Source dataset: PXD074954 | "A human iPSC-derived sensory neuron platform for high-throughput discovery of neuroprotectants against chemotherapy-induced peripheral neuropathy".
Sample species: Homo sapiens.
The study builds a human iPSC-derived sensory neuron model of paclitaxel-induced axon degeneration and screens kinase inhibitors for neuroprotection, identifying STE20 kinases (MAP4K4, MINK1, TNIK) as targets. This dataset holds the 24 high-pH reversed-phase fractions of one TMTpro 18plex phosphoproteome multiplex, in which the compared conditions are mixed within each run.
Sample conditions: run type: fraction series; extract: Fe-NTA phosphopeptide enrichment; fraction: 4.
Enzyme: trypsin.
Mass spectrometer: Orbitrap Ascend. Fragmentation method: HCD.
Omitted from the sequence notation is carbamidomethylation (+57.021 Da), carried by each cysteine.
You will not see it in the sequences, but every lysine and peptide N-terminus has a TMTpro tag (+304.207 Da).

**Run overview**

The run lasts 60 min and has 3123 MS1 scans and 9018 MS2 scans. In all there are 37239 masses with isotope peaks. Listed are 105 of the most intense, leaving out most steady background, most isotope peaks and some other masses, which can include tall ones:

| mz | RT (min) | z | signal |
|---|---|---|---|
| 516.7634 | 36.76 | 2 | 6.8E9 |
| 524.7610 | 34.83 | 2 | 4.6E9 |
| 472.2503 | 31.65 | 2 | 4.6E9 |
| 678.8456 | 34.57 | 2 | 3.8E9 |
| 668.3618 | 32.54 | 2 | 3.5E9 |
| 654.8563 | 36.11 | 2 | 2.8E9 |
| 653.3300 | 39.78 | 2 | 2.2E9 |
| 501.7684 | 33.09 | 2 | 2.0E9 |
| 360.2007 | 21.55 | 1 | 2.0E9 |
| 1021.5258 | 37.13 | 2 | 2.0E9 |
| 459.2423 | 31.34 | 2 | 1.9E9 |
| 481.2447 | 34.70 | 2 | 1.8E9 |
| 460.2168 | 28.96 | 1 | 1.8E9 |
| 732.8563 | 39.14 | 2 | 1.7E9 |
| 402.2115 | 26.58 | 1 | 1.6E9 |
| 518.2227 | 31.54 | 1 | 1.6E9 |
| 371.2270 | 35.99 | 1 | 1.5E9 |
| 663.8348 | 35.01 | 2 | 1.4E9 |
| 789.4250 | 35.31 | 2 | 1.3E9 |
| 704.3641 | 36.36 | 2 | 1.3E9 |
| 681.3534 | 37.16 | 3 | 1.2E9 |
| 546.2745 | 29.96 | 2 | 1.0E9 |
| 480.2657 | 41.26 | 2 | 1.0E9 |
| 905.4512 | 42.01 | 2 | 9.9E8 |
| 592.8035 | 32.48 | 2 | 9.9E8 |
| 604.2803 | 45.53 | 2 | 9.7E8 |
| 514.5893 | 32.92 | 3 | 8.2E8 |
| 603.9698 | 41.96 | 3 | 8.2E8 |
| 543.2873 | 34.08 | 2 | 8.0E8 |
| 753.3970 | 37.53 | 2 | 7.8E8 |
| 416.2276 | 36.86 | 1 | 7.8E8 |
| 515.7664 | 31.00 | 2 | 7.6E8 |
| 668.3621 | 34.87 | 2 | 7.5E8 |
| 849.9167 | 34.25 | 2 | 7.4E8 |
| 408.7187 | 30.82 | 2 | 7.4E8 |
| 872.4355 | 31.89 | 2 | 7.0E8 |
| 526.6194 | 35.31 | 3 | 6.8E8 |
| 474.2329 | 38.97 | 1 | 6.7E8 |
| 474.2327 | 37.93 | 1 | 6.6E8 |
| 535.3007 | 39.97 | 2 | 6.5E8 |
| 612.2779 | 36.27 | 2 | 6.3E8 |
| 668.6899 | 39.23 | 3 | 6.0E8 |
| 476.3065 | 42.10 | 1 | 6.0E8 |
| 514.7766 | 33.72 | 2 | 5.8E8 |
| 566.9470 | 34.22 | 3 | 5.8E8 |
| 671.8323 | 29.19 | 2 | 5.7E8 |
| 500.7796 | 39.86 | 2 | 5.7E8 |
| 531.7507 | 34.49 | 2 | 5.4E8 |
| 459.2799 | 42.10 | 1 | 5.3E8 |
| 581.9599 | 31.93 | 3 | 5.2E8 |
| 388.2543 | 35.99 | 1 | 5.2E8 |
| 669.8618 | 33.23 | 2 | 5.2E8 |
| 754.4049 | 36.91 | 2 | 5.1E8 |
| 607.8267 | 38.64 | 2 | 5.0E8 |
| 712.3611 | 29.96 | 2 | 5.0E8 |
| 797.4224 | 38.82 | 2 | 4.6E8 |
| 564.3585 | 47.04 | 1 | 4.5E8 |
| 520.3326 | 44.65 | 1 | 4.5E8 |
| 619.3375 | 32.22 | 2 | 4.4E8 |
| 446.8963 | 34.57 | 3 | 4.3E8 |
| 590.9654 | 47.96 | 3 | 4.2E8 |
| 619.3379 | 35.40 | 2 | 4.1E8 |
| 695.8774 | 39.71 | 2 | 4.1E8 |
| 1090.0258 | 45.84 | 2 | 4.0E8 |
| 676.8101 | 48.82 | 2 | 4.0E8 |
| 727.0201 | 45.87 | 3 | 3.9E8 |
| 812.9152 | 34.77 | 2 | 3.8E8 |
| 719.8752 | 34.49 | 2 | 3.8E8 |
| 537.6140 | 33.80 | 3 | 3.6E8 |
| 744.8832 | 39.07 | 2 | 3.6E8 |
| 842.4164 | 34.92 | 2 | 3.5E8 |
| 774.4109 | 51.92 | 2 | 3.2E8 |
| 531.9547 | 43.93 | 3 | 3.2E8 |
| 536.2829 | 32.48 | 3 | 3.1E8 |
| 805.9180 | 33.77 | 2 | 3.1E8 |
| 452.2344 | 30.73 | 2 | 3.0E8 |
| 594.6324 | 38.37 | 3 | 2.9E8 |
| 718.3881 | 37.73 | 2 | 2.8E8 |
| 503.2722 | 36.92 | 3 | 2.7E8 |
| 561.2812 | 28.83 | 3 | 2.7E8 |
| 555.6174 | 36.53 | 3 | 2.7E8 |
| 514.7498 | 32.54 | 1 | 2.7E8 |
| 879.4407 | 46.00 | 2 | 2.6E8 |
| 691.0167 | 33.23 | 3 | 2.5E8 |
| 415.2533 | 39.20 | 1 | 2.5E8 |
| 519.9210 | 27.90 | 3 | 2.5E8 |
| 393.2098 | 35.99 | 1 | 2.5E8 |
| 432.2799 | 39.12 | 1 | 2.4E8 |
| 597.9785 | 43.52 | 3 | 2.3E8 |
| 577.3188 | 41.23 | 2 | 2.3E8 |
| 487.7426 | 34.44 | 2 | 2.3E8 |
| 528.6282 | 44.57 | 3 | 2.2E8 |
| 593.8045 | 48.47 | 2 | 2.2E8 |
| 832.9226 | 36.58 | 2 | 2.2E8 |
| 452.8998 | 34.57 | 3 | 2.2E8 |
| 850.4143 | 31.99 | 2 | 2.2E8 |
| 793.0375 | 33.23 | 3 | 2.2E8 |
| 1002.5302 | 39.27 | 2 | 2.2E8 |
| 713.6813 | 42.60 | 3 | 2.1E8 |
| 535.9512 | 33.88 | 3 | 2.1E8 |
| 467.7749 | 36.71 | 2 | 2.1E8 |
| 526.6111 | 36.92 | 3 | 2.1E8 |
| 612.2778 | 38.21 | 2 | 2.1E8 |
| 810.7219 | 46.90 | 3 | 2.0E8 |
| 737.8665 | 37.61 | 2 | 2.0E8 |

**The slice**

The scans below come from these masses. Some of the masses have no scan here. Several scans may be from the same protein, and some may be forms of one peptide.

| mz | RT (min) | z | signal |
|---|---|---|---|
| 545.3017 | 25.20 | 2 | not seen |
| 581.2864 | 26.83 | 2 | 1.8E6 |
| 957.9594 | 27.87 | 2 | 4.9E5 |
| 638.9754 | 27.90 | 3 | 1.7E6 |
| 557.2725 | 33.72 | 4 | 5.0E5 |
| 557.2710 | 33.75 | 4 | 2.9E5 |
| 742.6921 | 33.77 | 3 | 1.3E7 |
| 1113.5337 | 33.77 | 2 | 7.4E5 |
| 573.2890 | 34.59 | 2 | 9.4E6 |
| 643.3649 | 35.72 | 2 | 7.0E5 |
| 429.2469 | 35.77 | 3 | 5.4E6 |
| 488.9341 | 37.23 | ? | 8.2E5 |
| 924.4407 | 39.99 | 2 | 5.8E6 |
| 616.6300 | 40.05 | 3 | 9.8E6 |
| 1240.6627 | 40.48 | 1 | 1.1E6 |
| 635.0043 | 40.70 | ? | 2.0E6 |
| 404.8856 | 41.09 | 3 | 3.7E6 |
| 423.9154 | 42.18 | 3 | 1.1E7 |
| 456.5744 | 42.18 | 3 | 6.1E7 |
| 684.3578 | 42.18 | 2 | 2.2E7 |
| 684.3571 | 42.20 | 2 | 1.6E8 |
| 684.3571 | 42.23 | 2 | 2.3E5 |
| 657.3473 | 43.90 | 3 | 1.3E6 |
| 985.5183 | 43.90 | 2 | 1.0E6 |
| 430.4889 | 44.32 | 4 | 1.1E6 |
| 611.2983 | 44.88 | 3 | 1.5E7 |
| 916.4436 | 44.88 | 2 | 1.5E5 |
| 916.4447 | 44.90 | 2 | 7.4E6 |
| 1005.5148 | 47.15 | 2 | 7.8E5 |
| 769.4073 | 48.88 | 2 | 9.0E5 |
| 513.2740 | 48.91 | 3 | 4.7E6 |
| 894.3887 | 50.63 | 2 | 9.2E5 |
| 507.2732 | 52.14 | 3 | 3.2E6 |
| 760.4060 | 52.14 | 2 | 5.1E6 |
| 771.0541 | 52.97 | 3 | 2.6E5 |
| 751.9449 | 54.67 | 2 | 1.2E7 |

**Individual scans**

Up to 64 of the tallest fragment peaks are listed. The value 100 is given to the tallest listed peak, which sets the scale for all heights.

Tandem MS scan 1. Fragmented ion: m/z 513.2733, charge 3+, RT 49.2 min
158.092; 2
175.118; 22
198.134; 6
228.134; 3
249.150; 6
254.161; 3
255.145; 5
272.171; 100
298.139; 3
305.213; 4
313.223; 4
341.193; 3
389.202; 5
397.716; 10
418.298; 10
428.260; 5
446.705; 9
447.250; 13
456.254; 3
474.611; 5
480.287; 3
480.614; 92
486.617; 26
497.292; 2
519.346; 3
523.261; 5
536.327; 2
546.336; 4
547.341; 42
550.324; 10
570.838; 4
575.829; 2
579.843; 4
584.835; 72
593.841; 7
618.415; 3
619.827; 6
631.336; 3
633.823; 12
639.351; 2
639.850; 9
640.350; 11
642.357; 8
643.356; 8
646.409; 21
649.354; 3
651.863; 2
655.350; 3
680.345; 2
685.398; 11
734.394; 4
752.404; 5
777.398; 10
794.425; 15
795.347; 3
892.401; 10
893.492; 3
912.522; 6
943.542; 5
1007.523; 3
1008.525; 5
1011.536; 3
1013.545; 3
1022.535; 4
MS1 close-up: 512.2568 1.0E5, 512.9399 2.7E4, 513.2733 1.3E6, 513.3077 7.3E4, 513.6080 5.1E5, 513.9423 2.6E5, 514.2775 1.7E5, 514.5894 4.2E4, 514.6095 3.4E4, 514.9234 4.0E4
Fragment ions:
y1 175.118
y2 272.171
y4^2 298.139
y6 795.347
y7 892.401
y7^2 446.705
b1 418.298
b2 547.341
b3 646.409
b6 943.542
b7^2 550.324
b8^2 633.823
y1-NH3 158.092
y2-H2O 254.161
y2-NH3 255.145
y3-H3PO4 341.193
y4-H3PO4 497.292
y4-H3PO4^2 249.150
y7-H3PO4 794.425
y7-H3PO4^2 397.716
y8-H3PO4 893.492
y8-H3PO4^2 447.250
y9-H3PO4 1022.535
b8-H3PO4^2 584.835
a2 519.346
a3 618.415
precursor-H3PO4^3 480.614
cleaved tag 305.213
What it could be:
#1 LEVPAERS(+79.97)PR 0.99
From: a variant or close relative of Ras GTPase-activating protein nGAP (RASAL2, Q9UJF2)

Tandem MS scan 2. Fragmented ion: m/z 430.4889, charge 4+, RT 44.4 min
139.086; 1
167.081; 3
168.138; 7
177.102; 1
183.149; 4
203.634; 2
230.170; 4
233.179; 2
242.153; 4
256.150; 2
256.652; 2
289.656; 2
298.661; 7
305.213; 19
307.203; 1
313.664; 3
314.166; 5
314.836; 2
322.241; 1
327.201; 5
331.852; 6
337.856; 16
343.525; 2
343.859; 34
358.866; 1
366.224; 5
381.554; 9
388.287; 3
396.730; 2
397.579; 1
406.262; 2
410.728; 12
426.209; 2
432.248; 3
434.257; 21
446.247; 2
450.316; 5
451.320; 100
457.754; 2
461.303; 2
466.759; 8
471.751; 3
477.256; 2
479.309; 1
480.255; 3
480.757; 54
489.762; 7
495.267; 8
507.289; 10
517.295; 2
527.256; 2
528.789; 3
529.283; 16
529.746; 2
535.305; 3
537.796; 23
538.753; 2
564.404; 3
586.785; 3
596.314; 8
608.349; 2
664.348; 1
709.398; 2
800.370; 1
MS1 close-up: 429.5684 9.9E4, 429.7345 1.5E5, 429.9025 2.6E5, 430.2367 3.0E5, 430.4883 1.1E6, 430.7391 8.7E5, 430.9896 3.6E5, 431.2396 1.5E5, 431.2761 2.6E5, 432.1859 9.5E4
Fragment ions:
y1 451.320
y2 564.404
b1 434.257
b2 535.305
b3 664.348
b4^2 410.728
b5^2 446.247
b6^2 529.746
y6-H3PO4^2 479.309
b2-H2O 517.295
b6-H3PO4^2 480.757
b7-H3PO4^2 529.283
a1 406.262
cleaved tag 305.213
What it could be:
#1 ETERAS(+79.97)PIK 0.99
From: Microtubule-associated protein 4 (MAP4, P27816)

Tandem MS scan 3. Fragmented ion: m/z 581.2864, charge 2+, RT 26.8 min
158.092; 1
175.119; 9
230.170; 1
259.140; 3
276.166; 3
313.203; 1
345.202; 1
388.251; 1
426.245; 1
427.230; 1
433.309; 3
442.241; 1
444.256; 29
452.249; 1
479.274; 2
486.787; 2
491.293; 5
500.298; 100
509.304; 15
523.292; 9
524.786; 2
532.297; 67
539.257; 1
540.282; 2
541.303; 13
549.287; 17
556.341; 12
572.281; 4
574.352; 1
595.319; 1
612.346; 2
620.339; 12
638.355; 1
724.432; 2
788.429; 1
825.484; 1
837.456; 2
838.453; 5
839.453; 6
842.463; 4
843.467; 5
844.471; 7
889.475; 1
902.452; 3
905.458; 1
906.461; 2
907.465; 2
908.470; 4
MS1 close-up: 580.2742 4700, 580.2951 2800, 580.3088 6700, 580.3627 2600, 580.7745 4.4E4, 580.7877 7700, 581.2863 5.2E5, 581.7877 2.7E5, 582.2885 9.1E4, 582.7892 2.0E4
Fragment ions:
y1 175.119
y2 276.166
y4 444.256
b1 452.249
y1-NH3 158.092
y2-NH3 259.140
y4-H2O 426.245
y4-NH3 427.230
y6-H3PO4 612.346
b3-H3PO4 620.339
b5-H3PO4 788.429
b6-H3PO4 889.475
precursor-H3PO4^2 532.297
precursor-CH4SO^2 549.287
precursor-H2O^2 572.281
What it could be:
#1 M(+15.99)VS(+79.97)PATR 0.80
#2 something unlisted 0.20
From: Dehydrogenase/reductase SDR family member 7B (DHRS7B, Q6IAN0), if the peptide is right

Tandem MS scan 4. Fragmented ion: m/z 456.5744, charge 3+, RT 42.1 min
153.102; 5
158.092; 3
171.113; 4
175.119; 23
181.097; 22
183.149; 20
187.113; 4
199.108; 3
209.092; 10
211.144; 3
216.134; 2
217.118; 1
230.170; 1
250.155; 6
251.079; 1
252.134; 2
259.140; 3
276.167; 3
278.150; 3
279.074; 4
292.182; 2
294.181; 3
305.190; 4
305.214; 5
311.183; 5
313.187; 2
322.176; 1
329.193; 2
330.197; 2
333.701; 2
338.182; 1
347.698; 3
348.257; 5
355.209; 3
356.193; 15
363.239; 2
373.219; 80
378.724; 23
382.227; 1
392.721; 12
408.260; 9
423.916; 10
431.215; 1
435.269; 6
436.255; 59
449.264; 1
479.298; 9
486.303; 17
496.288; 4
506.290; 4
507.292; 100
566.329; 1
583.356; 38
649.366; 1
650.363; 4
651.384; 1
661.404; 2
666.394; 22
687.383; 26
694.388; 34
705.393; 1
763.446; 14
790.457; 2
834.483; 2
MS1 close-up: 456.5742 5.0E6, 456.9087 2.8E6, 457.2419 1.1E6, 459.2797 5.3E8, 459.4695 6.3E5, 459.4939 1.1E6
Fragment ions:
y1 175.119
y2 276.167
y3 373.219
y3^2 187.113
y4 486.303
y5 583.356
y5^2 292.182
y7^2 431.215
b1 436.255
b2 507.292
y1-NH3 158.092
y2-NH3 259.140
y3-H2O 355.209
y3-NH3 356.193
y5-NH3 566.329
y6-H3PO4 666.394
y6-H3PO4^2 333.701
y7-H3PO4 763.446
y7-H3PO4^2 382.227
y8-H3PO4 834.483
b4-H3PO4 687.383
a1 408.260
a2 479.298
precursor-H3PO4^3 423.916
internal-PT-CO 171.113
internal-PT-H2O 181.097
internal-PI-CO 183.149
internal-PT 199.108
internal-PI 211.144
internal-PT(+79.97)-CO 251.079
internal-PT(+79.97) 279.074
cleaved tag 305.214
What it could be:
#1 MAPT(+79.97)PIPTR 0.99
From: Drebrin (DBN1, Q16643)

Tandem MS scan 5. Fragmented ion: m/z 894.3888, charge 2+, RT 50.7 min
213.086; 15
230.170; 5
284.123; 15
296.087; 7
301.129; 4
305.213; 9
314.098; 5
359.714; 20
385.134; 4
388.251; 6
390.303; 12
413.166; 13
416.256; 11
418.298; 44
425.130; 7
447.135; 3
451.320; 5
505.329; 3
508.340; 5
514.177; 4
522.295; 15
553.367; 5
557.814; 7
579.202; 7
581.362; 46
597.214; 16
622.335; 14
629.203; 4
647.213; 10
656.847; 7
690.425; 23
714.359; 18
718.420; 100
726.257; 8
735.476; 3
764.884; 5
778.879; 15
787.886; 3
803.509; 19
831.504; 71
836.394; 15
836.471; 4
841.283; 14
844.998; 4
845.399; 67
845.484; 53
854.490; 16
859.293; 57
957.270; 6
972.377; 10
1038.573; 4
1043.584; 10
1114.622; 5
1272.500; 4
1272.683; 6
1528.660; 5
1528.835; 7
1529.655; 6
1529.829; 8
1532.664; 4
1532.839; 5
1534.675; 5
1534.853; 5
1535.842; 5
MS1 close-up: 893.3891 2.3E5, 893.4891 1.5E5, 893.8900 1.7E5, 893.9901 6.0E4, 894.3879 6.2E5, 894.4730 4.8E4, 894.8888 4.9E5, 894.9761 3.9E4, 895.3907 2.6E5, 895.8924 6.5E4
Fragment ions:
y8 957.270
b1 418.298
b2 581.362
b3 718.420
b4 831.504
b6 1043.584
b6^2 522.295
b7 1114.622
b7^2 557.814
b8^2 622.335
y4-H3PO4 447.135
y6-H3PO4 647.213
y8-H3PO4 859.293
y9-H3PO4 972.377
y11-H3PO4 1272.500
b9-H3PO4^2 656.847
b10-H3PO4^2 714.359
b11-H3PO4^2 778.879
a1 390.303
a2 553.367
a3 690.425
a4 803.509
precursor-H3PO4^2 845.399
internal-PD 213.086
internal-PDA 284.123
internal-YH 301.129
internal-PDAE 413.166
cleaved tag 305.213
What it could be:
#1 IYHLPDAES(+79.97)DED 0.99
From: Septin-2 (SEPTIN2, Q15019)

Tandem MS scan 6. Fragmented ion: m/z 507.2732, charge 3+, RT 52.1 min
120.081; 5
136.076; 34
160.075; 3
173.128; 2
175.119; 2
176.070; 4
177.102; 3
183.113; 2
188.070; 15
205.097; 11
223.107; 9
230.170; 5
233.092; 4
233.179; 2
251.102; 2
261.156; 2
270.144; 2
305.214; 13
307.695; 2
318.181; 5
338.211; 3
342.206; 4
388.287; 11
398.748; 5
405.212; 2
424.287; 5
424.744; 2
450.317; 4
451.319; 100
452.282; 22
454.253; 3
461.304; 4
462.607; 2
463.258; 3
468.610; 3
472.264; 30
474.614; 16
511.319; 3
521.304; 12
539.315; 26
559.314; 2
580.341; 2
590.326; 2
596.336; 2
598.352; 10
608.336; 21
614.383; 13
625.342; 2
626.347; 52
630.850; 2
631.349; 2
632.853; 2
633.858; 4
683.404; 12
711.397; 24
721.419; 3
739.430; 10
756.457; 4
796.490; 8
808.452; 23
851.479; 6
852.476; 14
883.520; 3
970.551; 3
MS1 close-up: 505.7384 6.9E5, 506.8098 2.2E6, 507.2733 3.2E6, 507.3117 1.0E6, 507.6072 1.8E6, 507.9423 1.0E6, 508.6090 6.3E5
Fragment ions:
y1 451.319
y2 614.383
y2^2 307.695
b1 452.282
b2 539.315
b3 626.347
b4 739.430
y3-H3PO4 683.404
y3-H3PO4^2 342.206
y4-H3PO4 796.490
y4-H3PO4^2 398.748
y5-H3PO4 883.520
y6-H3PO4 970.551
b2-H2O 521.304
b3-H2O 608.336
b4-H2O 721.419
b5-H3PO4 808.452
a1 424.287
a2 511.319
a3 598.352
precursor-H3PO4^3 474.614
imm. F 120.081
imm. Y 136.076
cleaved tag 305.214
What it could be:
#1 FSSLS(+79.97)YK 0.99
From: Phosphoprotein associated with glycosphingolipid-enriched microdomains 1 (PAG1, Q9NWQ8)

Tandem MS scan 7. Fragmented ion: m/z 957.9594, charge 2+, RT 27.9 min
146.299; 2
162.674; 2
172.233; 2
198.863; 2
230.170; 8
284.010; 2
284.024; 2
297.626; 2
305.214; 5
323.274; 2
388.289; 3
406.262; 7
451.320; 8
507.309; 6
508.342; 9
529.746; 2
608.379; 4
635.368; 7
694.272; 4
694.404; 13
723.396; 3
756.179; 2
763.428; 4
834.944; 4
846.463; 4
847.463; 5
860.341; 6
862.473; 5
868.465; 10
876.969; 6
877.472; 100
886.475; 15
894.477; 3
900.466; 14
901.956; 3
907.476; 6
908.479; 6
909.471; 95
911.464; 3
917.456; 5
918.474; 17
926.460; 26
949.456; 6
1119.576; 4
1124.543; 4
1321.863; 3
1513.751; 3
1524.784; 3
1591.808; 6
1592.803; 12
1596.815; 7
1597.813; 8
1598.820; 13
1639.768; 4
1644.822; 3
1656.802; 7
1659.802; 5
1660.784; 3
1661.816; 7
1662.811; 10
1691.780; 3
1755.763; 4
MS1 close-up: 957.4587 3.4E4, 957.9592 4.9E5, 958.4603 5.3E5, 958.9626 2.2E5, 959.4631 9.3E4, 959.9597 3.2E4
Fragment ions:
y1 451.320
y2 508.342
y4 694.404
b1 406.262
b2 507.309
b3 635.368
b6 907.476
y5-H3PO4 763.428
cleaved tag 305.214
b6 13C 908.479
What it could be:
#1 TTQSGQM(+15.99)S(+79.97)GEGK 0.90
From: Cleavage and polyadenylation specificity factor subunit 6 (CPSF6, Q16630)

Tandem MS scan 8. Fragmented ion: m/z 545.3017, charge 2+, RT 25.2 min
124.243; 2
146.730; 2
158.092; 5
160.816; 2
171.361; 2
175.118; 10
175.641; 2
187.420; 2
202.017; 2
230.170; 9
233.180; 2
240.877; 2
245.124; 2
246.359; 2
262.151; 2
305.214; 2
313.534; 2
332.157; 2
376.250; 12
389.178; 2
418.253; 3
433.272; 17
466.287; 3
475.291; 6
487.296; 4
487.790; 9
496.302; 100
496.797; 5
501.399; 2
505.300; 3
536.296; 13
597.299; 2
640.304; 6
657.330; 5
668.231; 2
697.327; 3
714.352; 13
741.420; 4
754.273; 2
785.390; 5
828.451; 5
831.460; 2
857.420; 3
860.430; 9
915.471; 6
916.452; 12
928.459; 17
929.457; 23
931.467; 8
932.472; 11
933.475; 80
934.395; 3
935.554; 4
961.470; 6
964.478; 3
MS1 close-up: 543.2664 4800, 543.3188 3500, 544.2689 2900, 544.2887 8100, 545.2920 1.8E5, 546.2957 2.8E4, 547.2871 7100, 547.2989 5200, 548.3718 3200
Fragment ions:
y1 175.118
y2 262.151
y7 657.330
y8 714.352
b1 376.250
b2 433.272
b6 741.420
b7 828.451
y1-NH3 158.092
y2-NH3 245.124
y3-NH3 332.157
y4-NH3 389.178
y7-NH3 640.304
y8-NH3 697.327
precursor-H2O^2 536.296
cleaved tag 305.214
What it could be:
#1 AGPPGGSSR 0.80
#2 something unlisted 0.20
From: Cleavage and polyadenylation specificity factor subunit 6 (CPSF6, Q16630), if the peptide is right

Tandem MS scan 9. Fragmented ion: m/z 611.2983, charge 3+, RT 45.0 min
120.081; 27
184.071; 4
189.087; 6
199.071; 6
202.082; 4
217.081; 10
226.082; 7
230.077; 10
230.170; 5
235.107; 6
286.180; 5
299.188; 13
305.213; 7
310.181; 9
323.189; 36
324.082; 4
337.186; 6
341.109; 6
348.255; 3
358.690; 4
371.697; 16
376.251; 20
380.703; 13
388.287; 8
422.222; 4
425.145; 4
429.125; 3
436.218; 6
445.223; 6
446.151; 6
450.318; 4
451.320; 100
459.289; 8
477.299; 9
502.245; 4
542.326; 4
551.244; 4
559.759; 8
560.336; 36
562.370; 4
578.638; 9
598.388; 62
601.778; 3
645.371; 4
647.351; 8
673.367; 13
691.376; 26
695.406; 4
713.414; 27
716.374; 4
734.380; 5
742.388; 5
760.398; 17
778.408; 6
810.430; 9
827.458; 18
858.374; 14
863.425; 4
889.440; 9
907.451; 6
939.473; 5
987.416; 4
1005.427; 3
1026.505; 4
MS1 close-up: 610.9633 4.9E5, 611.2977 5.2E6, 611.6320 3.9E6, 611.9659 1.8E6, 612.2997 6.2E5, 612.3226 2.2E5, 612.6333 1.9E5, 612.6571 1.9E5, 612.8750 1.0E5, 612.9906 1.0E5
Fragment ions:
y1 451.320
y2 598.388
y3 713.414
y4 827.458
b1 376.251
b2 477.299
b6 1005.427
y3-H2O 695.406
y4-NH3 810.430
y5-NH3 939.473
y6-NH3 1026.505
b2-H2O 459.289
b3-H3PO4 560.336
b4-H3PO4 691.376
b5-H3PO4 778.408
b5-H2O 858.374
b6-H3PO4 907.451
b6-H2O 987.416
a1 348.255
precursor-H3PO4^3 578.638
internal-SE-CO 189.087
internal-SE-H2O 199.071
internal-ND-CO 202.082
internal-SE 217.081
internal-ND 230.077
internal-SEND 446.151
imm. F 120.081
cleaved tag 305.213
What it could be:
#1 ATT(+79.97)MSENDFK 0.95
From: Junctional adhesion molecule B (JAM2, P57087)

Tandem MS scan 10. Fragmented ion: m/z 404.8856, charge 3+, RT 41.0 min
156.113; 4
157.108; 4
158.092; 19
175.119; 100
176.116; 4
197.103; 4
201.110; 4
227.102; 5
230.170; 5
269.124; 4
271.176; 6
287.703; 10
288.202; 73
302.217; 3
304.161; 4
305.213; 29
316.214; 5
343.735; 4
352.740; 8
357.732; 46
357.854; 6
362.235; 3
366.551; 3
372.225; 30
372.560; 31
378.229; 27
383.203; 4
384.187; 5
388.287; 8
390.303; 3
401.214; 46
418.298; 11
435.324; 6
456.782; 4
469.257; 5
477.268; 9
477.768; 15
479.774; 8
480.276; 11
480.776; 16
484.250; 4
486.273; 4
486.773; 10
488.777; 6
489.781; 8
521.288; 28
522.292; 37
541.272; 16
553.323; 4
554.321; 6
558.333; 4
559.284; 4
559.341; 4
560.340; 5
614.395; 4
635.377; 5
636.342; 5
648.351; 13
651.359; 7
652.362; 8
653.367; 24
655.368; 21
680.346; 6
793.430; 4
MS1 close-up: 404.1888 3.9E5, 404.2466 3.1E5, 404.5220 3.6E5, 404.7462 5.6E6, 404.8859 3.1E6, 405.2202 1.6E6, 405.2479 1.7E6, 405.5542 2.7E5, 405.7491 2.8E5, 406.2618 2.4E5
Fragment ions:
y1 175.119
y2 304.161
y3 401.214
y3^2 201.110
b1 418.298
b2^2 287.703
b3^2 316.214
y1-H2O 157.108
y1-NH3 158.092
y3-H2O 383.203
y3-NH3 384.187
y4-H3PO4 484.250
y5-H3PO4 541.272
b3-NH3 614.395
b4-H3PO4^2 357.732
a1 390.303
precursor-H3PO4^3 372.225
cleaved tag 305.213
precursor-H3PO4^3 13C 372.560
What it could be:
#1 LRGT(+79.97)PER 0.99
From: [F-actin]-monooxygenase MICAL3 (MICAL3, Q7RTP6)

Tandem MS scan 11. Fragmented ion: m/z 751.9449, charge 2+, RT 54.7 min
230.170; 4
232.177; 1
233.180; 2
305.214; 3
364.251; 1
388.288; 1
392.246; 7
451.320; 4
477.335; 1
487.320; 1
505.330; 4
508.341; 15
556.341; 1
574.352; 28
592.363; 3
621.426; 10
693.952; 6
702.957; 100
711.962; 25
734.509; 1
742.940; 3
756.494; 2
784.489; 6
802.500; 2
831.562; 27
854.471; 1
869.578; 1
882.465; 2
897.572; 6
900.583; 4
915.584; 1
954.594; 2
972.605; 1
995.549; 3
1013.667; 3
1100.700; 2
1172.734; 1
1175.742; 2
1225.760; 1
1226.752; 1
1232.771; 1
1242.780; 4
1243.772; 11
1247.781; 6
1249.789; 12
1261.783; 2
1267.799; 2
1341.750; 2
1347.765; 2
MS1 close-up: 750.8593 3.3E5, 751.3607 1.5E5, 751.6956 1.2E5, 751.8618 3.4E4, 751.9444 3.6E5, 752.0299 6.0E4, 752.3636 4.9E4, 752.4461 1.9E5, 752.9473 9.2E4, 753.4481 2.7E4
Fragment ions:
y1 451.320
y2 508.341
y3 621.426
y4 734.509
y5 831.562
b1 392.246
b2 505.330
b5 882.465
b6 995.549
y6-H3PO4 900.583
y7-H3PO4 1013.667
b2-H2O 487.320
b3-H3PO4 574.352
b5-H3PO4 784.489
b6-H3PO4 897.572
b7-H3PO4 954.594
a1 364.251
a2 477.335
a5 854.471
precursor-H3PO4^2 702.957
precursor-H2O^2 742.940
cleaved tag 305.214
What it could be:
#1 SLS(+79.97)PIIGK 0.99
From: Band 4.1-like protein 1 (EPB41L1, Q9H4G0)

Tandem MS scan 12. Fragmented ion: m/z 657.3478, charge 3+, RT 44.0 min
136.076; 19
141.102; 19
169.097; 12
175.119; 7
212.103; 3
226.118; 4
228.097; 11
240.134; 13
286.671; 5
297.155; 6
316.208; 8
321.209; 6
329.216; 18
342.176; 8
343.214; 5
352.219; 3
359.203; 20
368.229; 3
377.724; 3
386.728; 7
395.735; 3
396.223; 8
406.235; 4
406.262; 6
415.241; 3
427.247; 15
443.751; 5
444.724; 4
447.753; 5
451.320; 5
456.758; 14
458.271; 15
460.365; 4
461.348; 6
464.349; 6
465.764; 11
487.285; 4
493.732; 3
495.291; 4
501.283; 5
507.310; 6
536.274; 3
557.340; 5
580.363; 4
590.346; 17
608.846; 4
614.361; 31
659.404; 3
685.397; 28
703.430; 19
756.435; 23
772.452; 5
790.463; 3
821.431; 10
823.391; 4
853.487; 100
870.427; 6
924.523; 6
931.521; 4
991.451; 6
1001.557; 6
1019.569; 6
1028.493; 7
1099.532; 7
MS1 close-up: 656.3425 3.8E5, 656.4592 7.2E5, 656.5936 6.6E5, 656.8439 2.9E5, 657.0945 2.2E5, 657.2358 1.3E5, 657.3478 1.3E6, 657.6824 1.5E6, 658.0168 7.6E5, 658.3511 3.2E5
Fragment ions:
y1 175.119
y3 359.203
y4 458.271
y5 557.340
y6 614.361
y7 685.397
y8 756.435
y9 853.487
y9^2 427.247
y10 924.523
b1 406.262
b2 507.310
y3-NH3 342.176
b3-H3PO4 590.346
b4-H3PO4 703.430
b5-H3PO4 790.463
b5-H2O 870.427
b7-H2O 1028.493
b8-H3PO4 1019.569
b8-H2O 1099.532
internal-AP-CO 141.102
internal-AP 169.097
internal-APA 240.134
internal-PAAG 297.155
internal-PAAGV 396.223
internal-PAAGVV 495.291
What it could be:
#1 TTT(+79.97)LSGTAPAAGVVPSR 0.95
From: Microtubule-associated protein 4 (MAP4, P27816)

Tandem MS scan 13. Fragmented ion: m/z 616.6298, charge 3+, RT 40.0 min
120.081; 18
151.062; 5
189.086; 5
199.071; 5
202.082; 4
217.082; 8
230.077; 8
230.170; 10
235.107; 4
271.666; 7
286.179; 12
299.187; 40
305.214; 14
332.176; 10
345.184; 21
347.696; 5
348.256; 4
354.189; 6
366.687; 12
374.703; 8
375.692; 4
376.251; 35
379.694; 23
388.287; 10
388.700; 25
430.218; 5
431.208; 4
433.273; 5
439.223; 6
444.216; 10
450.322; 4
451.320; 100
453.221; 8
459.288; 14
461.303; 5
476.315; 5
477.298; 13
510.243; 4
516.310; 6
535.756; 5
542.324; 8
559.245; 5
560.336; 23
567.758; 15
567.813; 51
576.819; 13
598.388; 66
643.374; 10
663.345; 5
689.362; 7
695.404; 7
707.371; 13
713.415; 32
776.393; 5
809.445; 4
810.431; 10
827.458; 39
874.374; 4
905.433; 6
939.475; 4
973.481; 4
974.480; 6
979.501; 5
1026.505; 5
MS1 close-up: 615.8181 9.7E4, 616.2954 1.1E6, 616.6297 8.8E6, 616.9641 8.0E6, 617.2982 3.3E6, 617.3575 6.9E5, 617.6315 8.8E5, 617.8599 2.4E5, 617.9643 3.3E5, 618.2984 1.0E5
Against scan 9, this peptide measures about 15.99 Da heavier. Shared peaks include that scan's b1, b2, y1, y2, y3 and y4.
Fragment ions:
y1 451.320
y2 598.388
y3 713.415
y4 827.458
b1 376.251
b2 477.298
y3-H2O 695.404
y4-H2O 809.445
y4-NH3 810.431
y5-NH3 939.475
y6-NH3 1026.505
b2-H2O 459.288
b3-H3PO4 560.336
b4-H3PO4 707.371
b5-H2O 874.374
a1 348.256
internal-SE-CO 189.086
internal-SE-H2O 199.071
internal-ND-CO 202.082
internal-SE 217.082
internal-ND 230.077
imm. F 120.081
cleaved tag 305.214
What it could be:
#1 ATT(+79.97)M(+15.99)SENDFK 0.90
#2 AT(+79.97)TM(+15.99)SENDFK 0.05
Same sequence; the site is what is uncertain.
From: Junctional adhesion molecule B (JAM2, P57087)

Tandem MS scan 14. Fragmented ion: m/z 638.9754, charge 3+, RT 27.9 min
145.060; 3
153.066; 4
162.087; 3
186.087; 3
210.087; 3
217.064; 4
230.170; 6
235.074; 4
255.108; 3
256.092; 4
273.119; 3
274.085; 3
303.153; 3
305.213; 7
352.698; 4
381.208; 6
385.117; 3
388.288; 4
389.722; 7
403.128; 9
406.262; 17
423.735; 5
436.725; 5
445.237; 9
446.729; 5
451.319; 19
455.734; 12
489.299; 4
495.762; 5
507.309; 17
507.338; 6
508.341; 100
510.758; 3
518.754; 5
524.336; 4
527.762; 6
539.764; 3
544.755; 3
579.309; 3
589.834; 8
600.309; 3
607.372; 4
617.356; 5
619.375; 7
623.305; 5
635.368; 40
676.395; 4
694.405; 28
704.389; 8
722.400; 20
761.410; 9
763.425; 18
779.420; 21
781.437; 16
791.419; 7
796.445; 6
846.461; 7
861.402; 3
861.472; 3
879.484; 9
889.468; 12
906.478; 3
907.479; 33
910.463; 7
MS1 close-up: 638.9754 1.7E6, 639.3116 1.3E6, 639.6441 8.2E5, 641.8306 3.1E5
Same neutral mass as scan 7, in a different charge state and at about the same time. The peaks in common include that scan's b1, b2, b3, b6, y1, y2 and y4.
Fragment ions:
y1 451.319
y2 508.341
y4 694.405
y5 861.402
b1 406.262
b2 507.309
b3 635.368
b4 722.400
b5 779.420
b6 907.479
y3-H2O 619.375
y4-H2O 676.395
y5-H3PO4 763.425
y6-H3PO4 910.463
y6-H3PO4^2 455.734
b2-H2O 489.299
b3-H2O 617.356
b4-H2O 704.389
b5-H2O 761.410
b6-H2O 889.468
a3 607.372
a6 879.484
internal-SG 145.060
internal-GQ 186.087
internal-QSG-H2O 255.108
internal-QSG 273.119
cleaved tag 305.213
What it could be:
#1 TTQSGQM(+15.99)S(+79.97)GEGK 0.98
From: Cleavage and polyadenylation specificity factor subunit 6 (CPSF6, Q16630)

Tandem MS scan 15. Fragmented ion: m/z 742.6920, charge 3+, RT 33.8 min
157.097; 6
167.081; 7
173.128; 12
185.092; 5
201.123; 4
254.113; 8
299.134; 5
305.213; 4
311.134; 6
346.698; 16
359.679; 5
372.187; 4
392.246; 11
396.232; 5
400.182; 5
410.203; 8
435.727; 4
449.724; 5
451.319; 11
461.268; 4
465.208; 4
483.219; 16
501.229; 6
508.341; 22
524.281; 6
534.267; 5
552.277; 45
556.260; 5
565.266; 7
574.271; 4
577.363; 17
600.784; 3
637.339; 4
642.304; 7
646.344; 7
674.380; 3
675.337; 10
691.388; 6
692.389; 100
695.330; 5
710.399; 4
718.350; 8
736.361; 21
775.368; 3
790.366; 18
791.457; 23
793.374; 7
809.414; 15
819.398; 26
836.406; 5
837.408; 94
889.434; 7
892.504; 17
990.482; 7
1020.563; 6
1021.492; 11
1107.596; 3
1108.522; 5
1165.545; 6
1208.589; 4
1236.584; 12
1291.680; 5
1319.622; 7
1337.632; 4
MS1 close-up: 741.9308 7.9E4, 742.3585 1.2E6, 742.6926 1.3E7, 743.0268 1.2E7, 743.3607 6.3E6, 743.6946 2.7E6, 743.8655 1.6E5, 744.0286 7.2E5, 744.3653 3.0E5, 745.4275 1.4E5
Fragment ions:
y1 451.319
y2 508.341
y3 675.337
y4 790.366
y5 889.434
y6 990.482
y11^2 695.330
b1 392.246
b2 552.277
b4 736.361
b5 837.408
b7 1021.492
b8 1108.522
b9 1165.545
b10 1236.584
b11 1337.632
y3-H3PO4 577.363
y4-H3PO4 692.389
y4-H3PO4^2 346.698
y5-H3PO4 791.457
y5-H3PO4^2 396.232
y6-H3PO4 892.504
y8-H3PO4 1020.563
y9-H3PO4 1107.596
y11-H3PO4 1291.680
y11-H3PO4^2 646.344
b2-H2O 534.267
b4-H2O 718.350
b5-H2O 819.398
b11-H2O 1319.622
a2 524.281
a5 809.414
a10 1208.589
internal-PS-CO 157.097
internal-PS-H2O 167.081
internal-TV-CO 173.128
internal-PS 185.092
internal-TV 201.123
internal-PSSGA 400.182
internal-PSSGAT 501.229
cleaved tag 305.213
What it could be:
#1 SCPSTPSSGATVDS(+79.97)GK 0.99
From: [F-actin]-monooxygenase MICAL3 (MICAL3, Q7RTP6)

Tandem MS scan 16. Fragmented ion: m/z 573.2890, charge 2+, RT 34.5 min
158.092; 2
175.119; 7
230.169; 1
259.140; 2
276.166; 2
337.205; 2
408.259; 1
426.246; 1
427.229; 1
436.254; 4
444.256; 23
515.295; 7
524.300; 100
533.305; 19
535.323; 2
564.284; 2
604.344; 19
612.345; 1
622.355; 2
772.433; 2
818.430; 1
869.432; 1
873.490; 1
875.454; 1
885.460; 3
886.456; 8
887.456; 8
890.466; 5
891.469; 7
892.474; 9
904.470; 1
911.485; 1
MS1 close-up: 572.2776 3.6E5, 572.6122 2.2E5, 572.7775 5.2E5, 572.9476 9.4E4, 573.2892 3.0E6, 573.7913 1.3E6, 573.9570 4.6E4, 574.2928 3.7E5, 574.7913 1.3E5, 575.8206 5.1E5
Fragment ions:
y1 175.119
y2 276.166
y4 444.256
b1 436.254
b2 535.323
y1-NH3 158.092
y2-NH3 259.140
y4-H2O 426.246
y4-NH3 427.229
y6-H3PO4 612.345
b3-H3PO4 604.344
b5-H3PO4 772.433
a1 408.259
precursor-H3PO4^2 524.300
precursor-H2O^2 564.284
What it could be:
#1 MVS(+79.97)PATR 0.90
From: Dehydrogenase/reductase SDR family member 7B (DHRS7B, Q6IAN0)

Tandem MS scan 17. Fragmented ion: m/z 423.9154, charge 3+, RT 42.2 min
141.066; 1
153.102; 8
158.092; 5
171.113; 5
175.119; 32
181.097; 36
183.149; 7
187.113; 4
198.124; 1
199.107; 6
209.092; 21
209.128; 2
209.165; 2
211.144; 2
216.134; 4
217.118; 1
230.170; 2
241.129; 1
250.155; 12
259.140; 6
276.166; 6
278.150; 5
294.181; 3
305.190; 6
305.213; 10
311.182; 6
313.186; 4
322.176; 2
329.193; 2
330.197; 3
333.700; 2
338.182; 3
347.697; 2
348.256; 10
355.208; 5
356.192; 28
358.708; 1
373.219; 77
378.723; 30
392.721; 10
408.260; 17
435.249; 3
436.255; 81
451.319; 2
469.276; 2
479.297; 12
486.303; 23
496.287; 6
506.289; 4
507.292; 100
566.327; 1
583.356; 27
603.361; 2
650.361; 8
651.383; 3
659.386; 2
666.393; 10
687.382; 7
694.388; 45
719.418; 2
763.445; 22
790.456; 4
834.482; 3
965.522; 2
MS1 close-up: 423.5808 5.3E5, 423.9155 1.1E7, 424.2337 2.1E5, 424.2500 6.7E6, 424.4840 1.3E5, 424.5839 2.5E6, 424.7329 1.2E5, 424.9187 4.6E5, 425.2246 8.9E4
Relative to scan 4, the neutral mass is about 97.98 Da lighter. The peaks in common include scan 4's b1, b2, y1, y2, y3, y3^2, y4 and y5.
Fragment ions:
y1 175.119
y2 276.166
y3 373.219
y3^2 187.113
y4 486.303
y5 583.356
y6 666.393
y6^2 333.700
y7 763.445
y8 834.482
b1 436.255
b2 507.292
b4 687.382
y1-NH3 158.092
y2-NH3 259.140
y3-H2O 355.208
y3-NH3 356.192
y4-NH3 469.276
y5-NH3 566.327
a1 408.260
a2 479.297
a4 659.386
internal-PT(-18.01)-CO 153.102
internal-PT-CO 171.113
internal-PT(-18.01) 181.097
internal-PI-CO 183.149
internal-PT 199.107
internal-PI 211.144
internal-PT(-18.01)P 278.150
internal-T(-18.01)PI 294.181
cleaved tag 305.213
What it could be:
#1 MAPT(-18.01)PIPTR 0.90
From: Drebrin (DBN1, Q16643)

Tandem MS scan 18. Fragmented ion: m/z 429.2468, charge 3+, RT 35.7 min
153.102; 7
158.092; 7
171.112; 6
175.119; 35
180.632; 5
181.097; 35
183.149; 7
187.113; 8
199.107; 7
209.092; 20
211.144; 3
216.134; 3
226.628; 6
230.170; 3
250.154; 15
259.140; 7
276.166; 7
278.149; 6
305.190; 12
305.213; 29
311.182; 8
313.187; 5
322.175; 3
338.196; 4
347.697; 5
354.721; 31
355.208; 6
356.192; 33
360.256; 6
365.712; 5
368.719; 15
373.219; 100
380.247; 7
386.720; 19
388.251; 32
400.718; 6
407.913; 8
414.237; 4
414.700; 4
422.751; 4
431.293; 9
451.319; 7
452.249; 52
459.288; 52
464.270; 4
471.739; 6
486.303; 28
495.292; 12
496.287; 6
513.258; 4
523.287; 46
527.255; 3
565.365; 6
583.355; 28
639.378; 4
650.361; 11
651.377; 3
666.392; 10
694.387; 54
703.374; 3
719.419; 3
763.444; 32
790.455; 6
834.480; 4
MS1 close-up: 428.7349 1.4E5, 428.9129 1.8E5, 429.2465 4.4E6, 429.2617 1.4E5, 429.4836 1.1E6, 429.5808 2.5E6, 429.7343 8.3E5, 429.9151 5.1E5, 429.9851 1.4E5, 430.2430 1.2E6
Against scan 17, this peptide measures about 15.99 Da heavier. The peaks in common include that scan's y2, y3, y3^2, y4, y5, y6, y7 and y8. Shifted by that mass: that scan's b1 to 452.249, b2 to 523.287, b4 to 703.374.
Fragment ions:
y1 175.119
y2 276.166
y3 373.219
y3^2 187.113
y4 486.303
y5 583.355
y6 666.392
y7 763.444
y8 834.480
b1 452.249
b2 523.287
b4 703.374
y1-NH3 158.092
y2-NH3 259.140
y3-H2O 355.208
y3-NH3 356.192
b2-CH4SO 459.288
b4-CH4SO 639.378
a2 495.292
precursor-CH4SO^3 407.913
internal-PT(-18.01)-CO 153.102
internal-PT-CO 171.112
internal-PT(-18.01) 181.097
internal-PI-CO 183.149
internal-PT 199.107
internal-PI 211.144
internal-PT(-18.01)P 278.149
cleaved tag 305.213
What it could be:
#1 M(+15.99)APT(-18.01)PIPTR 0.90
From: Drebrin (DBN1, Q16643)

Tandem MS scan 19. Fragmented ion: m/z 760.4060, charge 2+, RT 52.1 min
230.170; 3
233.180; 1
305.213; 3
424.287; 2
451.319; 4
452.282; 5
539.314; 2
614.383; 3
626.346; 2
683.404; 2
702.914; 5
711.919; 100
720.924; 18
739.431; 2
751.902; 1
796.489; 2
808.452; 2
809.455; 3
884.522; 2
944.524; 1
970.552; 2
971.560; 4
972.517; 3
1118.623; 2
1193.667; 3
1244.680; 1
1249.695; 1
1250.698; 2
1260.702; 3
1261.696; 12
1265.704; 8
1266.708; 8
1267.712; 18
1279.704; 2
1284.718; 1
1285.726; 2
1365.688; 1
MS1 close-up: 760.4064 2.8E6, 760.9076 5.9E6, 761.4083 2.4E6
The same neutral mass as scan 6, in a different charge state and at about the same time. The peaks in common include that scan's b1, b2, b3, b4, y1 and y2.
Fragment ions:
y1 451.319
y2 614.383
b1 452.282
b2 539.314
b3 626.346
b4 739.431
y3-H3PO4 683.404
y4-H3PO4 796.489
y6-H3PO4 970.552
b5-H3PO4 808.452
a1 424.287
cleaved tag 305.213
What it could be:
#1 FSSLS(+79.97)YK 0.90
From: Phosphoprotein associated with glycosphingolipid-enriched microdomains 1 (PAG1, Q9NWQ8)

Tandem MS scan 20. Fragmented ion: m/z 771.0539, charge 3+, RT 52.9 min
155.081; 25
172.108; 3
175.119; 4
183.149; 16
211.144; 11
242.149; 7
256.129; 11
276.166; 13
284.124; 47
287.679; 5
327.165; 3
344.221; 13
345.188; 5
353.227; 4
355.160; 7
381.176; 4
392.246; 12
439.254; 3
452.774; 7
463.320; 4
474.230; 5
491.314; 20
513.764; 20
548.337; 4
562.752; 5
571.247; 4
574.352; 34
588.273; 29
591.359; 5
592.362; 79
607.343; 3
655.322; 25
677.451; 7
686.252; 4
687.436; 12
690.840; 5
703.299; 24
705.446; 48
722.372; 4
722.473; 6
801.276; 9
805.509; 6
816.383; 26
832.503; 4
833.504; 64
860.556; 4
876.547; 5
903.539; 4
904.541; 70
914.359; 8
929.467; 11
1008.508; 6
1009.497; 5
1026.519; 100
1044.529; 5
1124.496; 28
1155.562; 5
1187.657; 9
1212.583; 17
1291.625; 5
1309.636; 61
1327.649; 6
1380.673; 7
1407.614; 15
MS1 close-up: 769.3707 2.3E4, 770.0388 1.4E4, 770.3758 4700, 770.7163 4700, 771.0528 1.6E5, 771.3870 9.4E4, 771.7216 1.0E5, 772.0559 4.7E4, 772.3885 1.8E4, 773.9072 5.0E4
Fragment ions:
y1 175.119
y2 276.166
y5 686.252
y6 801.276
y7 914.359
y9 1124.496
y9^2 562.752
y12 1407.614
b1 392.246
b2 491.314
b3 592.362
b4 705.446
b5 833.504
b6 904.541
b9 1187.657
y3-H3PO4 345.188
y4-H3PO4 474.230
y5-H3PO4 588.273
y6-H3PO4 703.299
y7-H3PO4 816.383
y8-H3PO4 929.467
y9-H3PO4 1026.519
y9-H3PO4^2 513.764
y10-H3PO4 1155.562
y11-H3PO4 1212.583
y12-H3PO4 1309.636
y12-H3PO4^2 655.322
y13-H3PO4 1380.673
y13-H3PO4^2 690.840
b3-H2O 574.352
b4-H2O 687.436
a2 463.320
a4 677.451
a5 805.509
a6 876.547
internal-PG 155.081
internal-PL-CO 183.149
internal-PL 211.144
internal-IQ 242.149
internal-PGE 284.124
internal-APGE 355.160
internal-PGEP 381.176
internal-PLLD 439.254
internal-PGEPLL 607.343
What it could be:
#1 SVTIQAPGEPLLDNES(+79.97)TR 0.95
From: Vang-like protein 2 (VANGL2, Q9ULK5)

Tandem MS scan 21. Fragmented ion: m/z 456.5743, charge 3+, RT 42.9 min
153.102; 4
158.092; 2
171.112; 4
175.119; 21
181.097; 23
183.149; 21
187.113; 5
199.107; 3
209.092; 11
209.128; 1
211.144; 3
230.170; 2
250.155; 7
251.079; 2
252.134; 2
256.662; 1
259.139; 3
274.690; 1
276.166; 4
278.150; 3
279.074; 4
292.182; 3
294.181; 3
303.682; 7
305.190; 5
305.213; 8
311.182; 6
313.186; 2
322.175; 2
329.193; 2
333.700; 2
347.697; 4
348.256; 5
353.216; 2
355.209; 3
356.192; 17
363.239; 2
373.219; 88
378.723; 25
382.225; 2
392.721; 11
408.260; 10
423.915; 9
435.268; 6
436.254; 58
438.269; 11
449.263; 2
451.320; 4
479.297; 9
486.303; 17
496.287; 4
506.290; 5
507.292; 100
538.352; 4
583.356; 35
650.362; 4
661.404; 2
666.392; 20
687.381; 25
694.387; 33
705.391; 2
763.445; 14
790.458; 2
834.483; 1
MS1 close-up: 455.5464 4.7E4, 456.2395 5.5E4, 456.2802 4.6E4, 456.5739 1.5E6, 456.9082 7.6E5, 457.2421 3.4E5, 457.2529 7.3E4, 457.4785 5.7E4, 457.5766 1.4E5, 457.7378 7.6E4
Same precursor as scan 4. Recurring here: that scan's b2, y1, y2, y3, y3^2, y4, y5 and y5^2.
Fragment ions:
y1 175.119
y2 276.166
y3 373.219
y3^2 187.113
y4 486.303
y5 583.356
y5^2 292.182
b1 436.254
b2 507.292
y1-NH3 158.092
y2-NH3 259.139
y3-H2O 355.209
y3-NH3 356.192
y6-H3PO4 666.392
y6-H3PO4^2 333.700
y7-H3PO4 763.445
y7-H3PO4^2 382.225
y8-H3PO4 834.483
b4-H3PO4 687.381
a1 408.260
a2 479.297
precursor-H3PO4^3 423.915
internal-PT-CO 171.112
internal-PT-H2O 181.097
internal-PI-CO 183.149
internal-PT 199.107
internal-PI 211.144
internal-PT(+79.97)-CO 251.079
internal-PT(+79.97) 279.074
cleaved tag 305.213
What it could be:
#1 MAPT(+79.97)PIPTR 0.99
From: Drebrin (DBN1, Q16643)

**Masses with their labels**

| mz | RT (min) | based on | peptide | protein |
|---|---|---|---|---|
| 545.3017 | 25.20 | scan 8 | AGPPGGSSR (uncertain) | CPSF6, if the peptide is right |
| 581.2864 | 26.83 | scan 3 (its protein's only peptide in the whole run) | M(+15.99)VS(+79.97)PATR (uncertain) | DHRS7B, if the peptide is right (rests on one peptide) |
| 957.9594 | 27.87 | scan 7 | TTQSGQM(+15.99)S(+79.97)GEGK | CPSF6 |
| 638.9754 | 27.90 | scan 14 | TTQSGQM(+15.99)S(+79.97)GEGK | CPSF6 |
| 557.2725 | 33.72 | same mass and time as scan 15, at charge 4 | SCPSTPSSGATVDS(+79.97)GK | MICAL3 |
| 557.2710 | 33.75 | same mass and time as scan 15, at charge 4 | SCPSTPSSGATVDS(+79.97)GK | MICAL3 |
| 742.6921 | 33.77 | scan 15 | SCPSTPSSGATVDS(+79.97)GK | MICAL3 |
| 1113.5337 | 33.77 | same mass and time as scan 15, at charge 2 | SCPSTPSSGATVDS(+79.97)GK | MICAL3 |
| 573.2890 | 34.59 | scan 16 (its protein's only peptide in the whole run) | MVS(+79.97)PATR | DHRS7B (rests on one peptide) |
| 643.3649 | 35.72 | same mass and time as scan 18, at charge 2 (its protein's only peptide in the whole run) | M(+15.99)APT(-18.01)PIPTR | DBN1 (rests on one peptide) |
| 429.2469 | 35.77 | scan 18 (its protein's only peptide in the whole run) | M(+15.99)APT(-18.01)PIPTR | DBN1 (rests on one peptide) |
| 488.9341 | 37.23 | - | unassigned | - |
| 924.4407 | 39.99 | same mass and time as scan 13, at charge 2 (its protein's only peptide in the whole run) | ATT(+79.97)M(+15.99)SENDFK (site uncertain) | JAM2 (rests on one peptide) |
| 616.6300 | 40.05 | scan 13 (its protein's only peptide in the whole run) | ATT(+79.97)M(+15.99)SENDFK (site uncertain) | JAM2 (rests on one peptide) |
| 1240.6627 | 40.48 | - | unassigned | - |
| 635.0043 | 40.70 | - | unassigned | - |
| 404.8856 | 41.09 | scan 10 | LRGT(+79.97)PER | MICAL3 |
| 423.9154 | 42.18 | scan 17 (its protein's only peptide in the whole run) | MAPT(-18.01)PIPTR | DBN1 (rests on one peptide) |
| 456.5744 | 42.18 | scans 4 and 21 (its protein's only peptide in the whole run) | MAPT(+79.97)PIPTR | DBN1 (rests on one peptide) |
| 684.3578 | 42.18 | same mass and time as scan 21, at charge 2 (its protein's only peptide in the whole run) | MAPT(+79.97)PIPTR | DBN1 (rests on one peptide) |
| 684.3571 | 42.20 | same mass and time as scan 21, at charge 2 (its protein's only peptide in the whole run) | MAPT(+79.97)PIPTR | DBN1 (rests on one peptide) |
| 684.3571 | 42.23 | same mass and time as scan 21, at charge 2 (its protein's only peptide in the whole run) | MAPT(+79.97)PIPTR | DBN1 (rests on one peptide) |
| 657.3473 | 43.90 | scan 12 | TTT(+79.97)LSGTAPAAGVVPSR | MAP4 |
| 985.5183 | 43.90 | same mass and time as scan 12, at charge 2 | TTT(+79.97)LSGTAPAAGVVPSR | MAP4 |
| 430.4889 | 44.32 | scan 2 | ETERAS(+79.97)PIK | MAP4 |
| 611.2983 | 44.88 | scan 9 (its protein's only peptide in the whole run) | ATT(+79.97)MSENDFK | JAM2 (rests on one peptide) |
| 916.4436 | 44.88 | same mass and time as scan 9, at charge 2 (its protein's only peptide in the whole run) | ATT(+79.97)MSENDFK | JAM2 (rests on one peptide) |
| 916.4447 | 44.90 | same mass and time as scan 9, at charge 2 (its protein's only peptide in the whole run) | ATT(+79.97)MSENDFK | JAM2 (rests on one peptide) |
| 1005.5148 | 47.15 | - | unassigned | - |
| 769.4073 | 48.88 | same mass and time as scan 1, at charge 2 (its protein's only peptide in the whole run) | LEVPAERS(+79.97)PR | a variant or close relative of RASAL2 (rests on one peptide) |
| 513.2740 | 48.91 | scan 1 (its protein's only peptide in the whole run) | LEVPAERS(+79.97)PR | a variant or close relative of RASAL2 (rests on one peptide) |
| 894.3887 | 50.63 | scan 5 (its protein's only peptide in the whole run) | IYHLPDAES(+79.97)DED | SEPTIN2 (rests on one peptide) |
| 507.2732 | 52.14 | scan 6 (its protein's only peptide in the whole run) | FSSLS(+79.97)YK | PAG1 (rests on one peptide) |
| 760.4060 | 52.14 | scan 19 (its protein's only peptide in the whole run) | FSSLS(+79.97)YK | PAG1 (rests on one peptide) |
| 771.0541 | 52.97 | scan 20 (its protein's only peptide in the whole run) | SVTIQAPGEPLLDNES(+79.97)TR | VANGL2 (rests on one peptide) |
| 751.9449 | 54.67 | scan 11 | SLS(+79.97)PIIGK | EPB41L1 |

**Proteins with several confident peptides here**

- Scans 2 and 12: 2 peptides of Microtubule-associated protein 4 (MAP4, P27816). These scans cover residues 353-361 and 872-888 of its 1152 residues.
- Scans 10 and 15: 2 peptides of [F-actin]-monooxygenase MICAL3 (MICAL3, Q7RTP6). These scans cover residues 884-890 and 1759-1774 of its 2002 residues.